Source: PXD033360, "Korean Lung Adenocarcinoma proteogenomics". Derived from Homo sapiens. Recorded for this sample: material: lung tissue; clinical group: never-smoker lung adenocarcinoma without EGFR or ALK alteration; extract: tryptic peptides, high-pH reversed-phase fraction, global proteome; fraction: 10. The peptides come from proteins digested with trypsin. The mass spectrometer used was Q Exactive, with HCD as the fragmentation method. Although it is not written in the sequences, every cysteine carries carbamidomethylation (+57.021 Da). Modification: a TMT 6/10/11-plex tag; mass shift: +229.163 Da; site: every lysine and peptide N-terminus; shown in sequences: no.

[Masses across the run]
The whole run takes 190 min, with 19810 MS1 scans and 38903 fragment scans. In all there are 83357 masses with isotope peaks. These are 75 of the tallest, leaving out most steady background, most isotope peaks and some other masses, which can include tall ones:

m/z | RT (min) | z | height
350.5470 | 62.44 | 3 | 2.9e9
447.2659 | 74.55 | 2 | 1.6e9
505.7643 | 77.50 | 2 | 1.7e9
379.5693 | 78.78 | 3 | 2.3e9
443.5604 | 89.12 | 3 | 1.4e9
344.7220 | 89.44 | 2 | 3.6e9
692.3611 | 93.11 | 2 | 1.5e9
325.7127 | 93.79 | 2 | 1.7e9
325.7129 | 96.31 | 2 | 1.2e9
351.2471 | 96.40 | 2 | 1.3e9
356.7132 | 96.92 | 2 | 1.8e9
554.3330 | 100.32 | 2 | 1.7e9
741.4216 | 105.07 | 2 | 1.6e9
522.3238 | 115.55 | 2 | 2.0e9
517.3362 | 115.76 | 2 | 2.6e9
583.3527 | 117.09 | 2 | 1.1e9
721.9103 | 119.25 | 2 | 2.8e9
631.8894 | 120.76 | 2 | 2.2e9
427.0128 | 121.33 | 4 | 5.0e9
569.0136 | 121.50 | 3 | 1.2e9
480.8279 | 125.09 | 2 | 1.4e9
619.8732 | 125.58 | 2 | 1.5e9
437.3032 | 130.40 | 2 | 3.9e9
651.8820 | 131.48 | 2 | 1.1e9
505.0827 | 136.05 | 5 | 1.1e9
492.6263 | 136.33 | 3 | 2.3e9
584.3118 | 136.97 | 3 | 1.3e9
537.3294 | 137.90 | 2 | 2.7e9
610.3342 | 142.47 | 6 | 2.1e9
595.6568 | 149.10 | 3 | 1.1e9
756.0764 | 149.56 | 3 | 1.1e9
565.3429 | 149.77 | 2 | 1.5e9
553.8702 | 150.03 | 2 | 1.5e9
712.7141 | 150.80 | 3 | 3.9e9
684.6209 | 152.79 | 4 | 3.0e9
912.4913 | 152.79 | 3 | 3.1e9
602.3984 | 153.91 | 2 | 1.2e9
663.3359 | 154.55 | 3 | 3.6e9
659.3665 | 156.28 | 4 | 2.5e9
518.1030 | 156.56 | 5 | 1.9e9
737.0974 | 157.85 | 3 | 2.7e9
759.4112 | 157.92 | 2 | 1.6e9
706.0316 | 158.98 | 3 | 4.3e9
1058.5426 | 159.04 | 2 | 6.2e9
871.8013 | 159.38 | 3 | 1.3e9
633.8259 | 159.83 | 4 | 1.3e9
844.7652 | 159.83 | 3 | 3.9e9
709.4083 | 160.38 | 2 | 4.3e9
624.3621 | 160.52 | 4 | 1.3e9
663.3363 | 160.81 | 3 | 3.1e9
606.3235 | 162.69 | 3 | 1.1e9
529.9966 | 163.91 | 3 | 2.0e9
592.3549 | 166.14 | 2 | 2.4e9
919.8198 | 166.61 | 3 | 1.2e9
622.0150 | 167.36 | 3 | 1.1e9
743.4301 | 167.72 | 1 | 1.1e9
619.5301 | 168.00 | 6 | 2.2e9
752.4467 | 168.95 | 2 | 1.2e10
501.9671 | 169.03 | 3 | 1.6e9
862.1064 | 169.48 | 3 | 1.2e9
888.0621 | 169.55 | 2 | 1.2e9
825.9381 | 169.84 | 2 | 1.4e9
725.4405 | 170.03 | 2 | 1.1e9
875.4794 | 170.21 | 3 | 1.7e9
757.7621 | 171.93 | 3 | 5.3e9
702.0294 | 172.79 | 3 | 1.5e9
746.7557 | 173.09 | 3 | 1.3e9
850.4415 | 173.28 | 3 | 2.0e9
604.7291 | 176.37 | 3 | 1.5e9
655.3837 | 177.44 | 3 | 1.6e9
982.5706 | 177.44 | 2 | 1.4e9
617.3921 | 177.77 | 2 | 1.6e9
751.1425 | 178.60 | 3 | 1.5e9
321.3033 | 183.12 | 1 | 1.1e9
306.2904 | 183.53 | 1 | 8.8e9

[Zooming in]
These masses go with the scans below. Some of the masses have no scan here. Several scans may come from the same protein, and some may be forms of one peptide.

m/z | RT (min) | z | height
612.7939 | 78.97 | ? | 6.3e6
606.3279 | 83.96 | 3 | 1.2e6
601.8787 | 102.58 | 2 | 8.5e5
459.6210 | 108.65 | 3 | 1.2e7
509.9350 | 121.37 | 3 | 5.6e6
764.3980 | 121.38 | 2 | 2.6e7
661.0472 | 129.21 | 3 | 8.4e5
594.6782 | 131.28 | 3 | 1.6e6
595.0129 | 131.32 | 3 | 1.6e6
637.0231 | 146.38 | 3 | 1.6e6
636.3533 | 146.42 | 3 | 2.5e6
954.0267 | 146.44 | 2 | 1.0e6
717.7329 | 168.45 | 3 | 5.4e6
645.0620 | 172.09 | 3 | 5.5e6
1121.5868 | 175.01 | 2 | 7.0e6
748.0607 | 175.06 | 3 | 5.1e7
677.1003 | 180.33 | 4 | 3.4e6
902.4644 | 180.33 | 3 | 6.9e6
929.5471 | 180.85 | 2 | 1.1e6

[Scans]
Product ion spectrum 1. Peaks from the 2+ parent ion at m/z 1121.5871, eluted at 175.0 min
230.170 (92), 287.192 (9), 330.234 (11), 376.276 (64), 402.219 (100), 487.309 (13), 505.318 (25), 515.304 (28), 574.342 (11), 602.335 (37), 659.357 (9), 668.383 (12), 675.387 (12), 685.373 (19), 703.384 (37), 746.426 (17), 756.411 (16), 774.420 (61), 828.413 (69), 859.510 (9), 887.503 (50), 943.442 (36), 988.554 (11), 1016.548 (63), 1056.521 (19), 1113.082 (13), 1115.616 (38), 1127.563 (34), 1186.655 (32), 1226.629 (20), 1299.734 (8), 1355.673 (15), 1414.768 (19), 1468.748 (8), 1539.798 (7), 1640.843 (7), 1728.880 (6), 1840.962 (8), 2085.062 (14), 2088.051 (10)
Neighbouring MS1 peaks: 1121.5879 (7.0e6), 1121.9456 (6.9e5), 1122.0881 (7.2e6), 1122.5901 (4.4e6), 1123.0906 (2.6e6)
Ions assigned:
376.276 → y1 +K
505.318 → y2 +E
668.383 → y3 +Y
828.413 → y4 +C
943.442 → y5 +D
1056.521 → y6 +I
1127.563 → y7 +A
1226.629 → y8 +V
1355.673 → y9 +E
1468.748 → y10 +L
1539.798 → y11 +A
1640.843 → y12 +T
1840.962 → y14 +LS
287.192 → b1 +G
402.219 → b2 +D
515.304 → b3 +L
602.335 → b4 +S
703.384 → b5 +T
774.420 → b6 +A
887.503 → b7 +L
1016.548 → b8 +E
1115.616 → b9 +V
1186.655 → b10 +A
1299.734 → b11 +I
1414.768 → b12 +D
685.373 → b5-H2O
756.411 → b6-H2O
487.309 → a3
574.342 → a4
675.387 → a5
746.426 → a6
859.510 → a7
988.554 → a8
1113.082 → precursor-NH3(2+)
230.170 → cleaved tag
Proposed peptides:
1) GDLSTALEVAIDCYEK	0.99

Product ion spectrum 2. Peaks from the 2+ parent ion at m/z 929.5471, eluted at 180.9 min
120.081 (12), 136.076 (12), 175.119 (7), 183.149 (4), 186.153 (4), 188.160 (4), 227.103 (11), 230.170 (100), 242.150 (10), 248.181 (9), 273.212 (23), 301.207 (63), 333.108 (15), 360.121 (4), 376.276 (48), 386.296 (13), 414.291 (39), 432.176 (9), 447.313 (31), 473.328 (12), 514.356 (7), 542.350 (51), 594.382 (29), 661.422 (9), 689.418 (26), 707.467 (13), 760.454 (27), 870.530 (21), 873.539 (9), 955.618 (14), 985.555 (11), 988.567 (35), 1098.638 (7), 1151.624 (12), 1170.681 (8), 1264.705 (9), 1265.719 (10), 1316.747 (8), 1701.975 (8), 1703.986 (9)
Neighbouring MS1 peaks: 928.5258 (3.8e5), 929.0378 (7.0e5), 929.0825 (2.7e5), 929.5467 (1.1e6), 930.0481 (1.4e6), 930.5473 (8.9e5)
Ions assigned:
376.276 → y1 +K
447.313 → y2 +A
594.382 → y3 +F
707.467 → y4 +L
870.530 → y5 +Y
985.555 → y6 +D
1098.638 → y7 +L
1316.747 → y9 +FA
301.207 → b1 +A
414.291 → b2 +I
542.350 → b3 +Q
689.418 → b4 +F
760.454 → b5 +A
873.539 → b6 +L
988.567 → b7 +D
1151.624 → b8 +Y
1264.705 → b9 +L
273.212 → a1
386.296 → a2
514.356 → a3
661.422 → a4
242.150 → internal IQ
120.081 → Imm-F
136.076 → Imm-Y
230.170 → cleaved tag
1265.719 → b9 iso1
Proposed peptides:
1) AIQFALDYLFAK	0.99

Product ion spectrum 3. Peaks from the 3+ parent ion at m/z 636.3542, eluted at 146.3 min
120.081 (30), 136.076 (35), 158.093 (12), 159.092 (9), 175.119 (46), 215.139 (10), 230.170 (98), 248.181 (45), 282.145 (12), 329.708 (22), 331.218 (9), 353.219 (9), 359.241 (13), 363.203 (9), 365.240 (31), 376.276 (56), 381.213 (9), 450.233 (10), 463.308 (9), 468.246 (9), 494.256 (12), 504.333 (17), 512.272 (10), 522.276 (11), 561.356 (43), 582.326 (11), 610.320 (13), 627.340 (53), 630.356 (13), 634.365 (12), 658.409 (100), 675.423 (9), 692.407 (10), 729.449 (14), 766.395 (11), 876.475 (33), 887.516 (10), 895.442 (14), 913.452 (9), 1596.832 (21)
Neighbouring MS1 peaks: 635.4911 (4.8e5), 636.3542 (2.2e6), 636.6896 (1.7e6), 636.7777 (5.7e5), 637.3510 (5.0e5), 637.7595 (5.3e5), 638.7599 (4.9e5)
Ions assigned:
175.119 → y1 +R
331.218 → b1 +T
692.407 → b8(2+)
158.093 → y1-NH3
630.356 → precursor-H2O(3+)
120.081 → Imm-F
136.076 → Imm-Y
159.092 → Imm-W
230.170 → cleaved tag
Proposed peptides:
1) TYLFKGSQYWR	0.90

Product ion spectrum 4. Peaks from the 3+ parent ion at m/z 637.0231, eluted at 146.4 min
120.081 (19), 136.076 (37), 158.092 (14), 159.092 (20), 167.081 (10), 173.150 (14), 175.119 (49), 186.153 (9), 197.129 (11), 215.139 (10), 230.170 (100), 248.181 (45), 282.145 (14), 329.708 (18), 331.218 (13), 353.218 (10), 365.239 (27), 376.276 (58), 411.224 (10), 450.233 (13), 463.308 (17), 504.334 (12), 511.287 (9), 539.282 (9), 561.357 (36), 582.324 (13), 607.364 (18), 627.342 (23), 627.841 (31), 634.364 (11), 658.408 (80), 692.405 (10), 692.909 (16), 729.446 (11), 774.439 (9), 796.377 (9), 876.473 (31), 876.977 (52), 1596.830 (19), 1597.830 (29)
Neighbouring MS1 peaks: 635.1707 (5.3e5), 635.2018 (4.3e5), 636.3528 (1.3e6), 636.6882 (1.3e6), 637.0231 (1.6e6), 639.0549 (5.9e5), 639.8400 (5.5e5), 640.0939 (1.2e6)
Ions assigned:
175.119 → y1 +R
796.377 → y6
331.218 → b1 +T
607.364 → b3 +YL
692.405 → b8(2+)
158.092 → y1-NH3
120.081 → Imm-F
136.076 → Imm-Y
159.092 → Imm-W
230.170 → cleaved tag
692.909 → b8(2+) iso1
Proposed peptides:
1) TYLFKGSQYWR via the M+2 peak	0.70

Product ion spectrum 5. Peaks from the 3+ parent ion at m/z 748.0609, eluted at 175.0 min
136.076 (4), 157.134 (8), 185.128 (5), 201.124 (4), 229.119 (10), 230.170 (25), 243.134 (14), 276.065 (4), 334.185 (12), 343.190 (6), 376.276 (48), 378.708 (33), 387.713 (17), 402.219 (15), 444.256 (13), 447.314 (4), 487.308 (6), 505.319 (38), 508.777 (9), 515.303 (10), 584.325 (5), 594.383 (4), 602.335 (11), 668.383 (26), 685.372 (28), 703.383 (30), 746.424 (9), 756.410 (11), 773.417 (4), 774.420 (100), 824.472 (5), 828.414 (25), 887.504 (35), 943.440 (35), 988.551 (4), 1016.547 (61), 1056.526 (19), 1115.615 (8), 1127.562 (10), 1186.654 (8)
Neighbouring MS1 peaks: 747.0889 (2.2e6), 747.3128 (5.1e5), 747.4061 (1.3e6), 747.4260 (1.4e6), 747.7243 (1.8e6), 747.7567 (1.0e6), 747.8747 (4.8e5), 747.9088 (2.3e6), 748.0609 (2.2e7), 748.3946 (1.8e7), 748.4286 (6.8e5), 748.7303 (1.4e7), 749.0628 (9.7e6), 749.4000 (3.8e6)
The same neutral mass as scan 1, at another charge and at about the same time. Shared peaks include scan 1's b10, y1, y2, y3, y4, y5, y6 and y7.
Ions assigned:
376.276 → y1 +K
505.319 → y2 +E
668.383 → y3 +Y
828.414 → y4 +C
943.440 → y5 +D
1056.526 → y6 +I
1127.562 → y7 +A
402.219 → b2 +GD
515.303 → b3 +L
602.335 → b4 +S
703.383 → b5 +T
774.420 → b6 +A
887.504 → b7 +L
1016.547 → b8 +E
1115.615 → b9 +V
1186.654 → b10 +A
584.325 → b4-H2O
685.372 → b5-H2O
756.410 → b6-H2O
487.308 → a3
746.424 → a6
988.551 → a8
157.134 → internal AL-CO
185.128 → internal AL
201.124 → internal LS
229.119 → internal DL
243.134 → internal LE
276.065 → internal DC
136.076 → Imm-Y
230.170 → cleaved tag
Proposed peptides:
1) GDLSTALEVAIDCYEK	0.99

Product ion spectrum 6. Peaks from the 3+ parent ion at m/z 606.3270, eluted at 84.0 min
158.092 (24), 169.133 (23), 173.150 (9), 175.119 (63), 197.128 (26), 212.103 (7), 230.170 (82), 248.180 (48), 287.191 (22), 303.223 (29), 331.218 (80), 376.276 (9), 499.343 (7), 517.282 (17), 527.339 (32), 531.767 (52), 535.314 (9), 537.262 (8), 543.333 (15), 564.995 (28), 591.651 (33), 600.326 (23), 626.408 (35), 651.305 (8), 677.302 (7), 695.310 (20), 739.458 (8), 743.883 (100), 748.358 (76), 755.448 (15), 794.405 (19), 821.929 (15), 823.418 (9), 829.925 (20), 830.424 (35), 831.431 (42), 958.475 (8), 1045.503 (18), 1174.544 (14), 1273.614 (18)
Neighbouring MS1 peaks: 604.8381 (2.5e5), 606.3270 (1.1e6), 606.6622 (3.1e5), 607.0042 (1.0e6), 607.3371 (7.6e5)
Ions assigned:
175.119 → y1 +R
537.262 → y5
651.305 → y6 +N
748.358 → y7 +P
531.767 → y10(2+) +SAR
743.883 → y14(2+)
331.218 → b1 +T
527.339 → b3 +PV
626.408 → b4 +V
755.448 → b5 +E
535.314 → b8(2+) +SAR
821.929 → b14(2+)
158.092 → y1-NH3
958.475 → y9-NH3
1045.503 → y10-NH3
1174.544 → y11-NH3
1273.614 → y12-NH3
303.223 → a1
499.343 → a3
600.326 → precursor-H2O(3+)
169.133 → internal PV-CO
197.128 → internal PV
212.103 → internal PN
230.170 → cleaved tag
Proposed peptides:
1) TPVVESARPNSTSSR	0.99

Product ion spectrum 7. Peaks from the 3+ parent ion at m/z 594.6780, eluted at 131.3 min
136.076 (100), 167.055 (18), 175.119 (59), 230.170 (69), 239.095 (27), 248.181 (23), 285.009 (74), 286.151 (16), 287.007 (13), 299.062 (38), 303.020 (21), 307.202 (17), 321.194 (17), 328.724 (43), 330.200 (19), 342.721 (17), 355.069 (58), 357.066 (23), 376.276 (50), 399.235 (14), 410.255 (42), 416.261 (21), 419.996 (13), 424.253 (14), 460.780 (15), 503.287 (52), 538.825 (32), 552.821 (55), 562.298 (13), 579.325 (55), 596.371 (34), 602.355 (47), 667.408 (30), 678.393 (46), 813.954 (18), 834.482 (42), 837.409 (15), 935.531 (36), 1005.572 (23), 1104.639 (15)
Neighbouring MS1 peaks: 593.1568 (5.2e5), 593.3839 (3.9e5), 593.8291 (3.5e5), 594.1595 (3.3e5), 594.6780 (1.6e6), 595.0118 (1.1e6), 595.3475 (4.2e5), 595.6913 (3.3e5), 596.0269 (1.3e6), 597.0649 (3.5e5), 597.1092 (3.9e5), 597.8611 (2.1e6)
Ions assigned:
175.119 → y1 +R
416.261 → y3 +LQ
579.325 → y4 +Y
678.393 → y5 +V
834.482 → y7 +GV
935.531 → y8 +T
307.202 → b3(2+) +RLN
342.721 → b4(2+) +A
424.253 → b5(2+) +Y
1005.572 → b7 +TG
503.287 → b7(2+)
1104.639 → b8 +V
552.821 → b8(2+)
602.355 → b9(2+) +V
286.151 → y2-NH3
399.235 → y3-NH3
562.298 → y4-NH3
596.371 → b3-NH3
667.408 → b4-NH3
136.076 → Imm-Y
230.170 → cleaved tag
Proposed peptides:
1) RLNAYTGVVYLQR	0.99

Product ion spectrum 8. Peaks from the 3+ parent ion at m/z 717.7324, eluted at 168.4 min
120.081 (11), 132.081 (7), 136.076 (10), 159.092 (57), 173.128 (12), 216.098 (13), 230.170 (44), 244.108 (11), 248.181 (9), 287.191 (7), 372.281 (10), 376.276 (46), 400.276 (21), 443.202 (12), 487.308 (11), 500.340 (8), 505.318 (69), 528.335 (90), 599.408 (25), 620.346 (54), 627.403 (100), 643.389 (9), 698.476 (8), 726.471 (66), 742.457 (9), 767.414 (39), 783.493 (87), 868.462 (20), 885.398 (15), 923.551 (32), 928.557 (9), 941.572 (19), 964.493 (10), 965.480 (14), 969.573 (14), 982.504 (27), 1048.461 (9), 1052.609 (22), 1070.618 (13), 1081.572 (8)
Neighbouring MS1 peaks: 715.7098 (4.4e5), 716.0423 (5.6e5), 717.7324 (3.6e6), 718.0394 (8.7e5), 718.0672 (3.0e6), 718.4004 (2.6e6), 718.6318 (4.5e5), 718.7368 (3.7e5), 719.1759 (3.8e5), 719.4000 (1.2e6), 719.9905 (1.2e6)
Ions assigned:
376.276 → y1 +K
505.318 → y2 +E
620.346 → y3 +D
767.414 → y4 +F
868.462 → y5 +T
982.504 → y6 +N
1081.572 → y7 +V
287.191 → b1 +G
400.276 → b2 +I
528.335 → b3 +Q
627.403 → b4 +V
726.471 → b5 +V
783.493 → b6 +G
969.573 → b7 +W
1070.618 → b8 +T
487.308 → y2-H2O
964.493 → y6-H2O
965.480 → y6-NH3
1052.609 → b8-H2O
372.281 → a2
500.340 → a3
599.408 → a4
698.476 → a5
941.572 → a7
216.098 → internal NT
244.108 → internal GW
120.081 → Imm-F
159.092 → Imm-W
230.170 → cleaved tag
Proposed peptides:
1) GIQVVGWTVNTFDEK	0.99

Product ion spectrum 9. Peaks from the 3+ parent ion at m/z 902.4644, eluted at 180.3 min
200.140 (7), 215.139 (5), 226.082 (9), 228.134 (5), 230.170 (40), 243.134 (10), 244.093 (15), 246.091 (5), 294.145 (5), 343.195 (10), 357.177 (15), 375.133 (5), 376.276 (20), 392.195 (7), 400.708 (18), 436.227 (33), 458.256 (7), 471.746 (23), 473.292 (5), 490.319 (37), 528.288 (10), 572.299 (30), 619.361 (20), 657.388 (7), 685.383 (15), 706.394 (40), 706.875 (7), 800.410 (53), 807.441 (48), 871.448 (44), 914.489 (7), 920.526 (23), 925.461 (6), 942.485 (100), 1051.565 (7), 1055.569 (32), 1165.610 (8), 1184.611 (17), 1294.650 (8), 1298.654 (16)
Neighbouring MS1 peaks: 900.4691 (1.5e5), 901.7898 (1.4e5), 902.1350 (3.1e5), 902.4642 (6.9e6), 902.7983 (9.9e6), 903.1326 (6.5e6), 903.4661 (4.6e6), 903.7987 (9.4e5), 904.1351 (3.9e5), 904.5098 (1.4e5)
Ions assigned:
376.276 → y1 +K
490.319 → y2 +N
619.361 → y3 +E
706.394 → y4 +S
807.441 → y5 +T
920.526 → y6 +L
1051.565 → y7 +M
1165.610 → y8 +N
1294.650 → y9 +E
458.256 → b2 +NN
572.299 → b3 +N
685.383 → b4 +I
800.410 → b5 +D
871.448 → b6 +A
942.485 → b7 +A
1055.569 → b8 +I
1184.611 → b9 +E
1298.654 → b10 +N
473.292 → y2-NH3
925.461 → b7-NH3
657.388 → a4
914.489 → a7
200.140 → internal NI-CO
215.139 → internal LT
226.082 → internal EN-H2O
228.134 → internal NI
243.134 → internal IE
244.093 → internal EN
246.091 → internal NM
357.177 → internal IEN
375.133 → internal ENM
230.170 → cleaved tag
Proposed peptides:
1) NNNIDAAIENIENMLTSENK	0.99

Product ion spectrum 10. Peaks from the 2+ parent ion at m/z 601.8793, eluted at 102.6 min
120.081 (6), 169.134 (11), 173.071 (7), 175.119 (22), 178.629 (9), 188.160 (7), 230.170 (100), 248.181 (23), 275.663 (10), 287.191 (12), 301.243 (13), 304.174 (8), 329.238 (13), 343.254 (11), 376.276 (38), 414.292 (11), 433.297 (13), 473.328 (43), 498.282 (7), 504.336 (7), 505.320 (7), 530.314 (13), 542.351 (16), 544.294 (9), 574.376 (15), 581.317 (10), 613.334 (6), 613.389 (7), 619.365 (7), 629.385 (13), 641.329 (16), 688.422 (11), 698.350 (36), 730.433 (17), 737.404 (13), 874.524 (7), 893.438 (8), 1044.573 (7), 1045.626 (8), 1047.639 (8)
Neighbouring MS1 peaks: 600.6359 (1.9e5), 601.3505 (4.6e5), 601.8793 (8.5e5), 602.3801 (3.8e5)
Ions assigned:
376.276 → y1 +K
473.328 → y2 +P
574.376 → y3 +T
874.524 → y6 +NSV
329.238 → b1 +V
530.314 → b3 +NS
629.385 → b4 +V
730.433 → b5 +T
301.243 → a1
230.170 → cleaved tag
Proposed peptides:
1) VNSVTPK	0.99

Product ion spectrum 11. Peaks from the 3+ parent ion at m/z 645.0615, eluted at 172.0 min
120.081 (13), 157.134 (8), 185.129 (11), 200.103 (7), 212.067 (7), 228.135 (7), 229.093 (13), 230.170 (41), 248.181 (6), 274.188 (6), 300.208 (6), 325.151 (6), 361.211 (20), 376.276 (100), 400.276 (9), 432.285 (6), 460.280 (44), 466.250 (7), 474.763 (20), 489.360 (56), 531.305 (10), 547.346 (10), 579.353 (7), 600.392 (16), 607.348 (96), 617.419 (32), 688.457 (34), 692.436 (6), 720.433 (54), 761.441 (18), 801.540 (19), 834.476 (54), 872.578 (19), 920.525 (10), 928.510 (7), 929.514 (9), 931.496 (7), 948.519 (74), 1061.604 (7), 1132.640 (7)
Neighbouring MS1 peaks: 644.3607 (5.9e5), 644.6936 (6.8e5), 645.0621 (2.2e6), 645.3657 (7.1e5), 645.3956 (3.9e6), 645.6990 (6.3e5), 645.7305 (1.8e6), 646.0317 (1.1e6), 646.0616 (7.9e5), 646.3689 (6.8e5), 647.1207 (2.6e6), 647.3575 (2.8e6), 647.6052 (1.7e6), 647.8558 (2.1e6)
Ions assigned:
376.276 → y1 +K
489.360 → y2 +I
617.419 → y3 +Q
688.457 → y4 +A
801.540 → y5 +L
872.578 → y6 +A
361.211 → b1 +M
460.280 → b2 +V
607.348 → b3 +F
720.433 → b4 +I
834.476 → b5 +N
948.519 → b6 +N
1061.604 → b7 +I
1132.640 → b8 +A
600.392 → y3-NH3
931.496 → b6-NH3
432.285 → a2
579.353 → a3
692.436 → a4
920.525 → a6
157.134 → internal IA-CO
185.129 → internal IA
200.103 → internal AQ
228.135 → internal IN
229.093 → internal NN
120.081 → Imm-F
230.170 → cleaved tag
Proposed peptides:
1) MVFINNIALAQIK	0.99

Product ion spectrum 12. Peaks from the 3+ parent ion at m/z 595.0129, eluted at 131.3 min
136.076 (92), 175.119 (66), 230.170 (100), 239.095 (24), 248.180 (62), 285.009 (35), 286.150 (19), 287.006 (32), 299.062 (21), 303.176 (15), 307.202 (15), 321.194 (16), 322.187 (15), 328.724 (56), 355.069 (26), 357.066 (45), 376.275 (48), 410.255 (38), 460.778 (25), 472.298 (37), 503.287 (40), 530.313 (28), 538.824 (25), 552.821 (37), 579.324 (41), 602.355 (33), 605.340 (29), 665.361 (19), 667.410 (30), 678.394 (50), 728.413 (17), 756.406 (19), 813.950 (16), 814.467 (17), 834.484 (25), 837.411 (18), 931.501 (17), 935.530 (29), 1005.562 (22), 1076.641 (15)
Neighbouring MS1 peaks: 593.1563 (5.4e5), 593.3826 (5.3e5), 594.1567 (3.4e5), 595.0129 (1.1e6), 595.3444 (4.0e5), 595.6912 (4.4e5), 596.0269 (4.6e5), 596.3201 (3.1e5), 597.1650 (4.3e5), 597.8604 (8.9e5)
Ions assigned:
175.119 → y1 +R
303.176 → y2 +Q
579.324 → y4 +YL
678.394 → y5 +V
834.484 → y7 +GV
935.530 → y8 +T
307.202 → b3(2+) +RLN
1005.562 → b7
503.287 → b7(2+)
552.821 → b8(2+) +V
602.355 → b9(2+) +V
286.150 → y2-NH3
667.410 → b4-NH3
136.076 → Imm-Y
230.170 → cleaved tag
Proposed peptides:
1) RLNAYTGVVYLQR via the M+1 peak	0.99

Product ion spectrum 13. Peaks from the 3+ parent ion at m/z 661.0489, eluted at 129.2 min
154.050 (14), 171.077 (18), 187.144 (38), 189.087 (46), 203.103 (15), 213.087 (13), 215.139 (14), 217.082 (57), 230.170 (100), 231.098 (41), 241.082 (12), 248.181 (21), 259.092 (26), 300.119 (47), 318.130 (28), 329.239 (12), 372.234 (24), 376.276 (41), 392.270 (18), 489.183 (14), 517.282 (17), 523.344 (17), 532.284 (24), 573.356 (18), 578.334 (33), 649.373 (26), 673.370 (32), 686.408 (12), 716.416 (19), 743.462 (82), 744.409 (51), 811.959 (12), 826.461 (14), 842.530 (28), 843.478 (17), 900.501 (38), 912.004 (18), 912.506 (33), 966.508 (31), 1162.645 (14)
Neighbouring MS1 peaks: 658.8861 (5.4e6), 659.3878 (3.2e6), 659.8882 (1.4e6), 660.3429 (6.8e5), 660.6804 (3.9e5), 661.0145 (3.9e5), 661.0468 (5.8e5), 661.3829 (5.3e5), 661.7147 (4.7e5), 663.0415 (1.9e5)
Ions assigned:
376.276 → y1 +K
523.344 → y2 +F
686.408 → y3 +Y
811.959 → y12(2+)
826.461 → b5-NH3
230.170 → cleaved tag
Proposed peptides:
1) EIQSRPGNALYFK	0.90

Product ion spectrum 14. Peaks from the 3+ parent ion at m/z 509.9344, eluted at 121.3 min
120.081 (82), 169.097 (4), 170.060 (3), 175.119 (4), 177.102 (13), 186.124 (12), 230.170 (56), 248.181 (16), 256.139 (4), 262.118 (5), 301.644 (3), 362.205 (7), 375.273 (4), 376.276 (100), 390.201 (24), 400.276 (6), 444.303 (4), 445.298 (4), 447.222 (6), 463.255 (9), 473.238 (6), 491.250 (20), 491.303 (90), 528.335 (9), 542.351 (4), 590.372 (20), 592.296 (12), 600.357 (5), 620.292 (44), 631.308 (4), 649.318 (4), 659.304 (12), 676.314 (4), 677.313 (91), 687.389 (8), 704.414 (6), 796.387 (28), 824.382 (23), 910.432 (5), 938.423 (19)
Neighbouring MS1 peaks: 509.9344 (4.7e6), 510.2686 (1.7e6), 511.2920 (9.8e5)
Ions assigned:
376.276 → y1 +K
491.303 → y2 +D
590.372 → y3 +V
704.414 → y4 +N
390.201 → b1 +C
491.250 → b2 +T
620.292 → b3 +E
677.313 → b4 +G
824.382 → b5 +F
938.423 → b6 +N
687.389 → y4-NH3
473.238 → b2-H2O
659.304 → b4-H2O
362.205 → a1
463.255 → a2
592.296 → a3
649.318 → a4
796.387 → a5
910.432 → a6
262.118 → internal FN
120.081 → Imm-F
230.170 → cleaved tag
Proposed peptides:
1) CTEGFNVDK	0.99

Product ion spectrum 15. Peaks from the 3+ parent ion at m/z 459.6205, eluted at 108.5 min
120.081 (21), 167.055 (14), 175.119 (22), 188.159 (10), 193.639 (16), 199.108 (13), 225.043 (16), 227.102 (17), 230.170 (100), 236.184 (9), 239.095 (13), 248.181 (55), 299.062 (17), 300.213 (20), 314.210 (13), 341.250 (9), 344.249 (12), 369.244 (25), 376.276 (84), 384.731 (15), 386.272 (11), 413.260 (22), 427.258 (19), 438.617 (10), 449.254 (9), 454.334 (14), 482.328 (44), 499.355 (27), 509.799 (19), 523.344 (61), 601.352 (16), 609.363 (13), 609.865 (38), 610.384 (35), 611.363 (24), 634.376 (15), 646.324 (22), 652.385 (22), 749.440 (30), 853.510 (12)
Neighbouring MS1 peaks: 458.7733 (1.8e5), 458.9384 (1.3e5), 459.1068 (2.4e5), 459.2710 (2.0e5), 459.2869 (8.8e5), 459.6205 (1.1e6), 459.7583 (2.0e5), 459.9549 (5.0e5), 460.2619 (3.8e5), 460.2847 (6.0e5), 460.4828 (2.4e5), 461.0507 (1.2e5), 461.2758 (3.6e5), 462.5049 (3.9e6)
Ions assigned:
376.276 → y1 +K
523.344 → y2 +F
652.385 → y3 +E
749.440 → y4 +P
386.272 → b1 +R
193.639 → b1(2+)
499.355 → b2 +L
314.210 → b3(2+) +Q
853.510 → b5 +PE
427.258 → b5(2+)
634.376 → y3-H2O
482.328 → b2-NH3
610.384 → b3-NH3
199.108 → internal PE-CO
227.102 → internal PE
120.081 → Imm-F
230.170 → cleaved tag
Proposed peptides:
1) RLQPEFK via the M+1 peak	0.99

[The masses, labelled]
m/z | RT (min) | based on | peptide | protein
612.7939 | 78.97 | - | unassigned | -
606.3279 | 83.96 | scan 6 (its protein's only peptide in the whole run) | TPVVESARPNSTSSR | AUTS2 (rests on one peptide)
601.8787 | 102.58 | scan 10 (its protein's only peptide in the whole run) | VNSVTPK | ZNF280C (rests on one peptide)
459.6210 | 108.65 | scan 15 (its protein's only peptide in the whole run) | RLQPEFK via the M+1 peak | RIGI (rests on one peptide)
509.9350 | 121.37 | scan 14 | CTEGFNVDK | VTN
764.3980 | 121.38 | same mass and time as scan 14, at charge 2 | CTEGFNVDK | VTN
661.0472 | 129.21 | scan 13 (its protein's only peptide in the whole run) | EIQSRPGNALYFK | SGCD (rests on one peptide)
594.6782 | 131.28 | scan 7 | RLNAYTGVVYLQR | FBLN2
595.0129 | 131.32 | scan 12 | RLNAYTGVVYLQR via the M+1 peak | FBLN2
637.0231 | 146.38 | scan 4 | TYLFKGSQYWR via the M+2 peak (uncertain) | VTN, if the peptide is right
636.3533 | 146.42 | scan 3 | TYLFKGSQYWR | VTN
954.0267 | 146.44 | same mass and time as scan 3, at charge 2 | TYLFKGSQYWR | VTN
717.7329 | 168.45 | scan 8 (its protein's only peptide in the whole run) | GIQVVGWTVNTFDEK | GDE1 (rests on one peptide)
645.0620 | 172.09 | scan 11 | MVFINNIALAQIK | LRPPRC
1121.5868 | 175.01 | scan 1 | GDLSTALEVAIDCYEK | LRPPRC
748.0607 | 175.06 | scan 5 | GDLSTALEVAIDCYEK | LRPPRC
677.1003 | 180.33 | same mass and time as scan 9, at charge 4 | NNNIDAAIENIENMLTSENK | LRPPRC
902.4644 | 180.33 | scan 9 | NNNIDAAIENIENMLTSENK | LRPPRC
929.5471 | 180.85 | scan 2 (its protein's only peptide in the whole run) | AIQFALDYLFAK | COL21A1 (rests on one peptide)

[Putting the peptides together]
- Scans 1, 5, 9 and 11: 3 peptides of Leucine-rich PPR motif-containing protein, mitochondrial (LRPPRC, P42704). These scans cover residues 836-851 and 1177-1209 of its 1394 residues.
- Scans 3 and 14: 2 peptides of Vitronectin (VTN, P04004). These scans cover residues 28-36 and 219-229 of its 478 residues. Scan 4 may belong here too.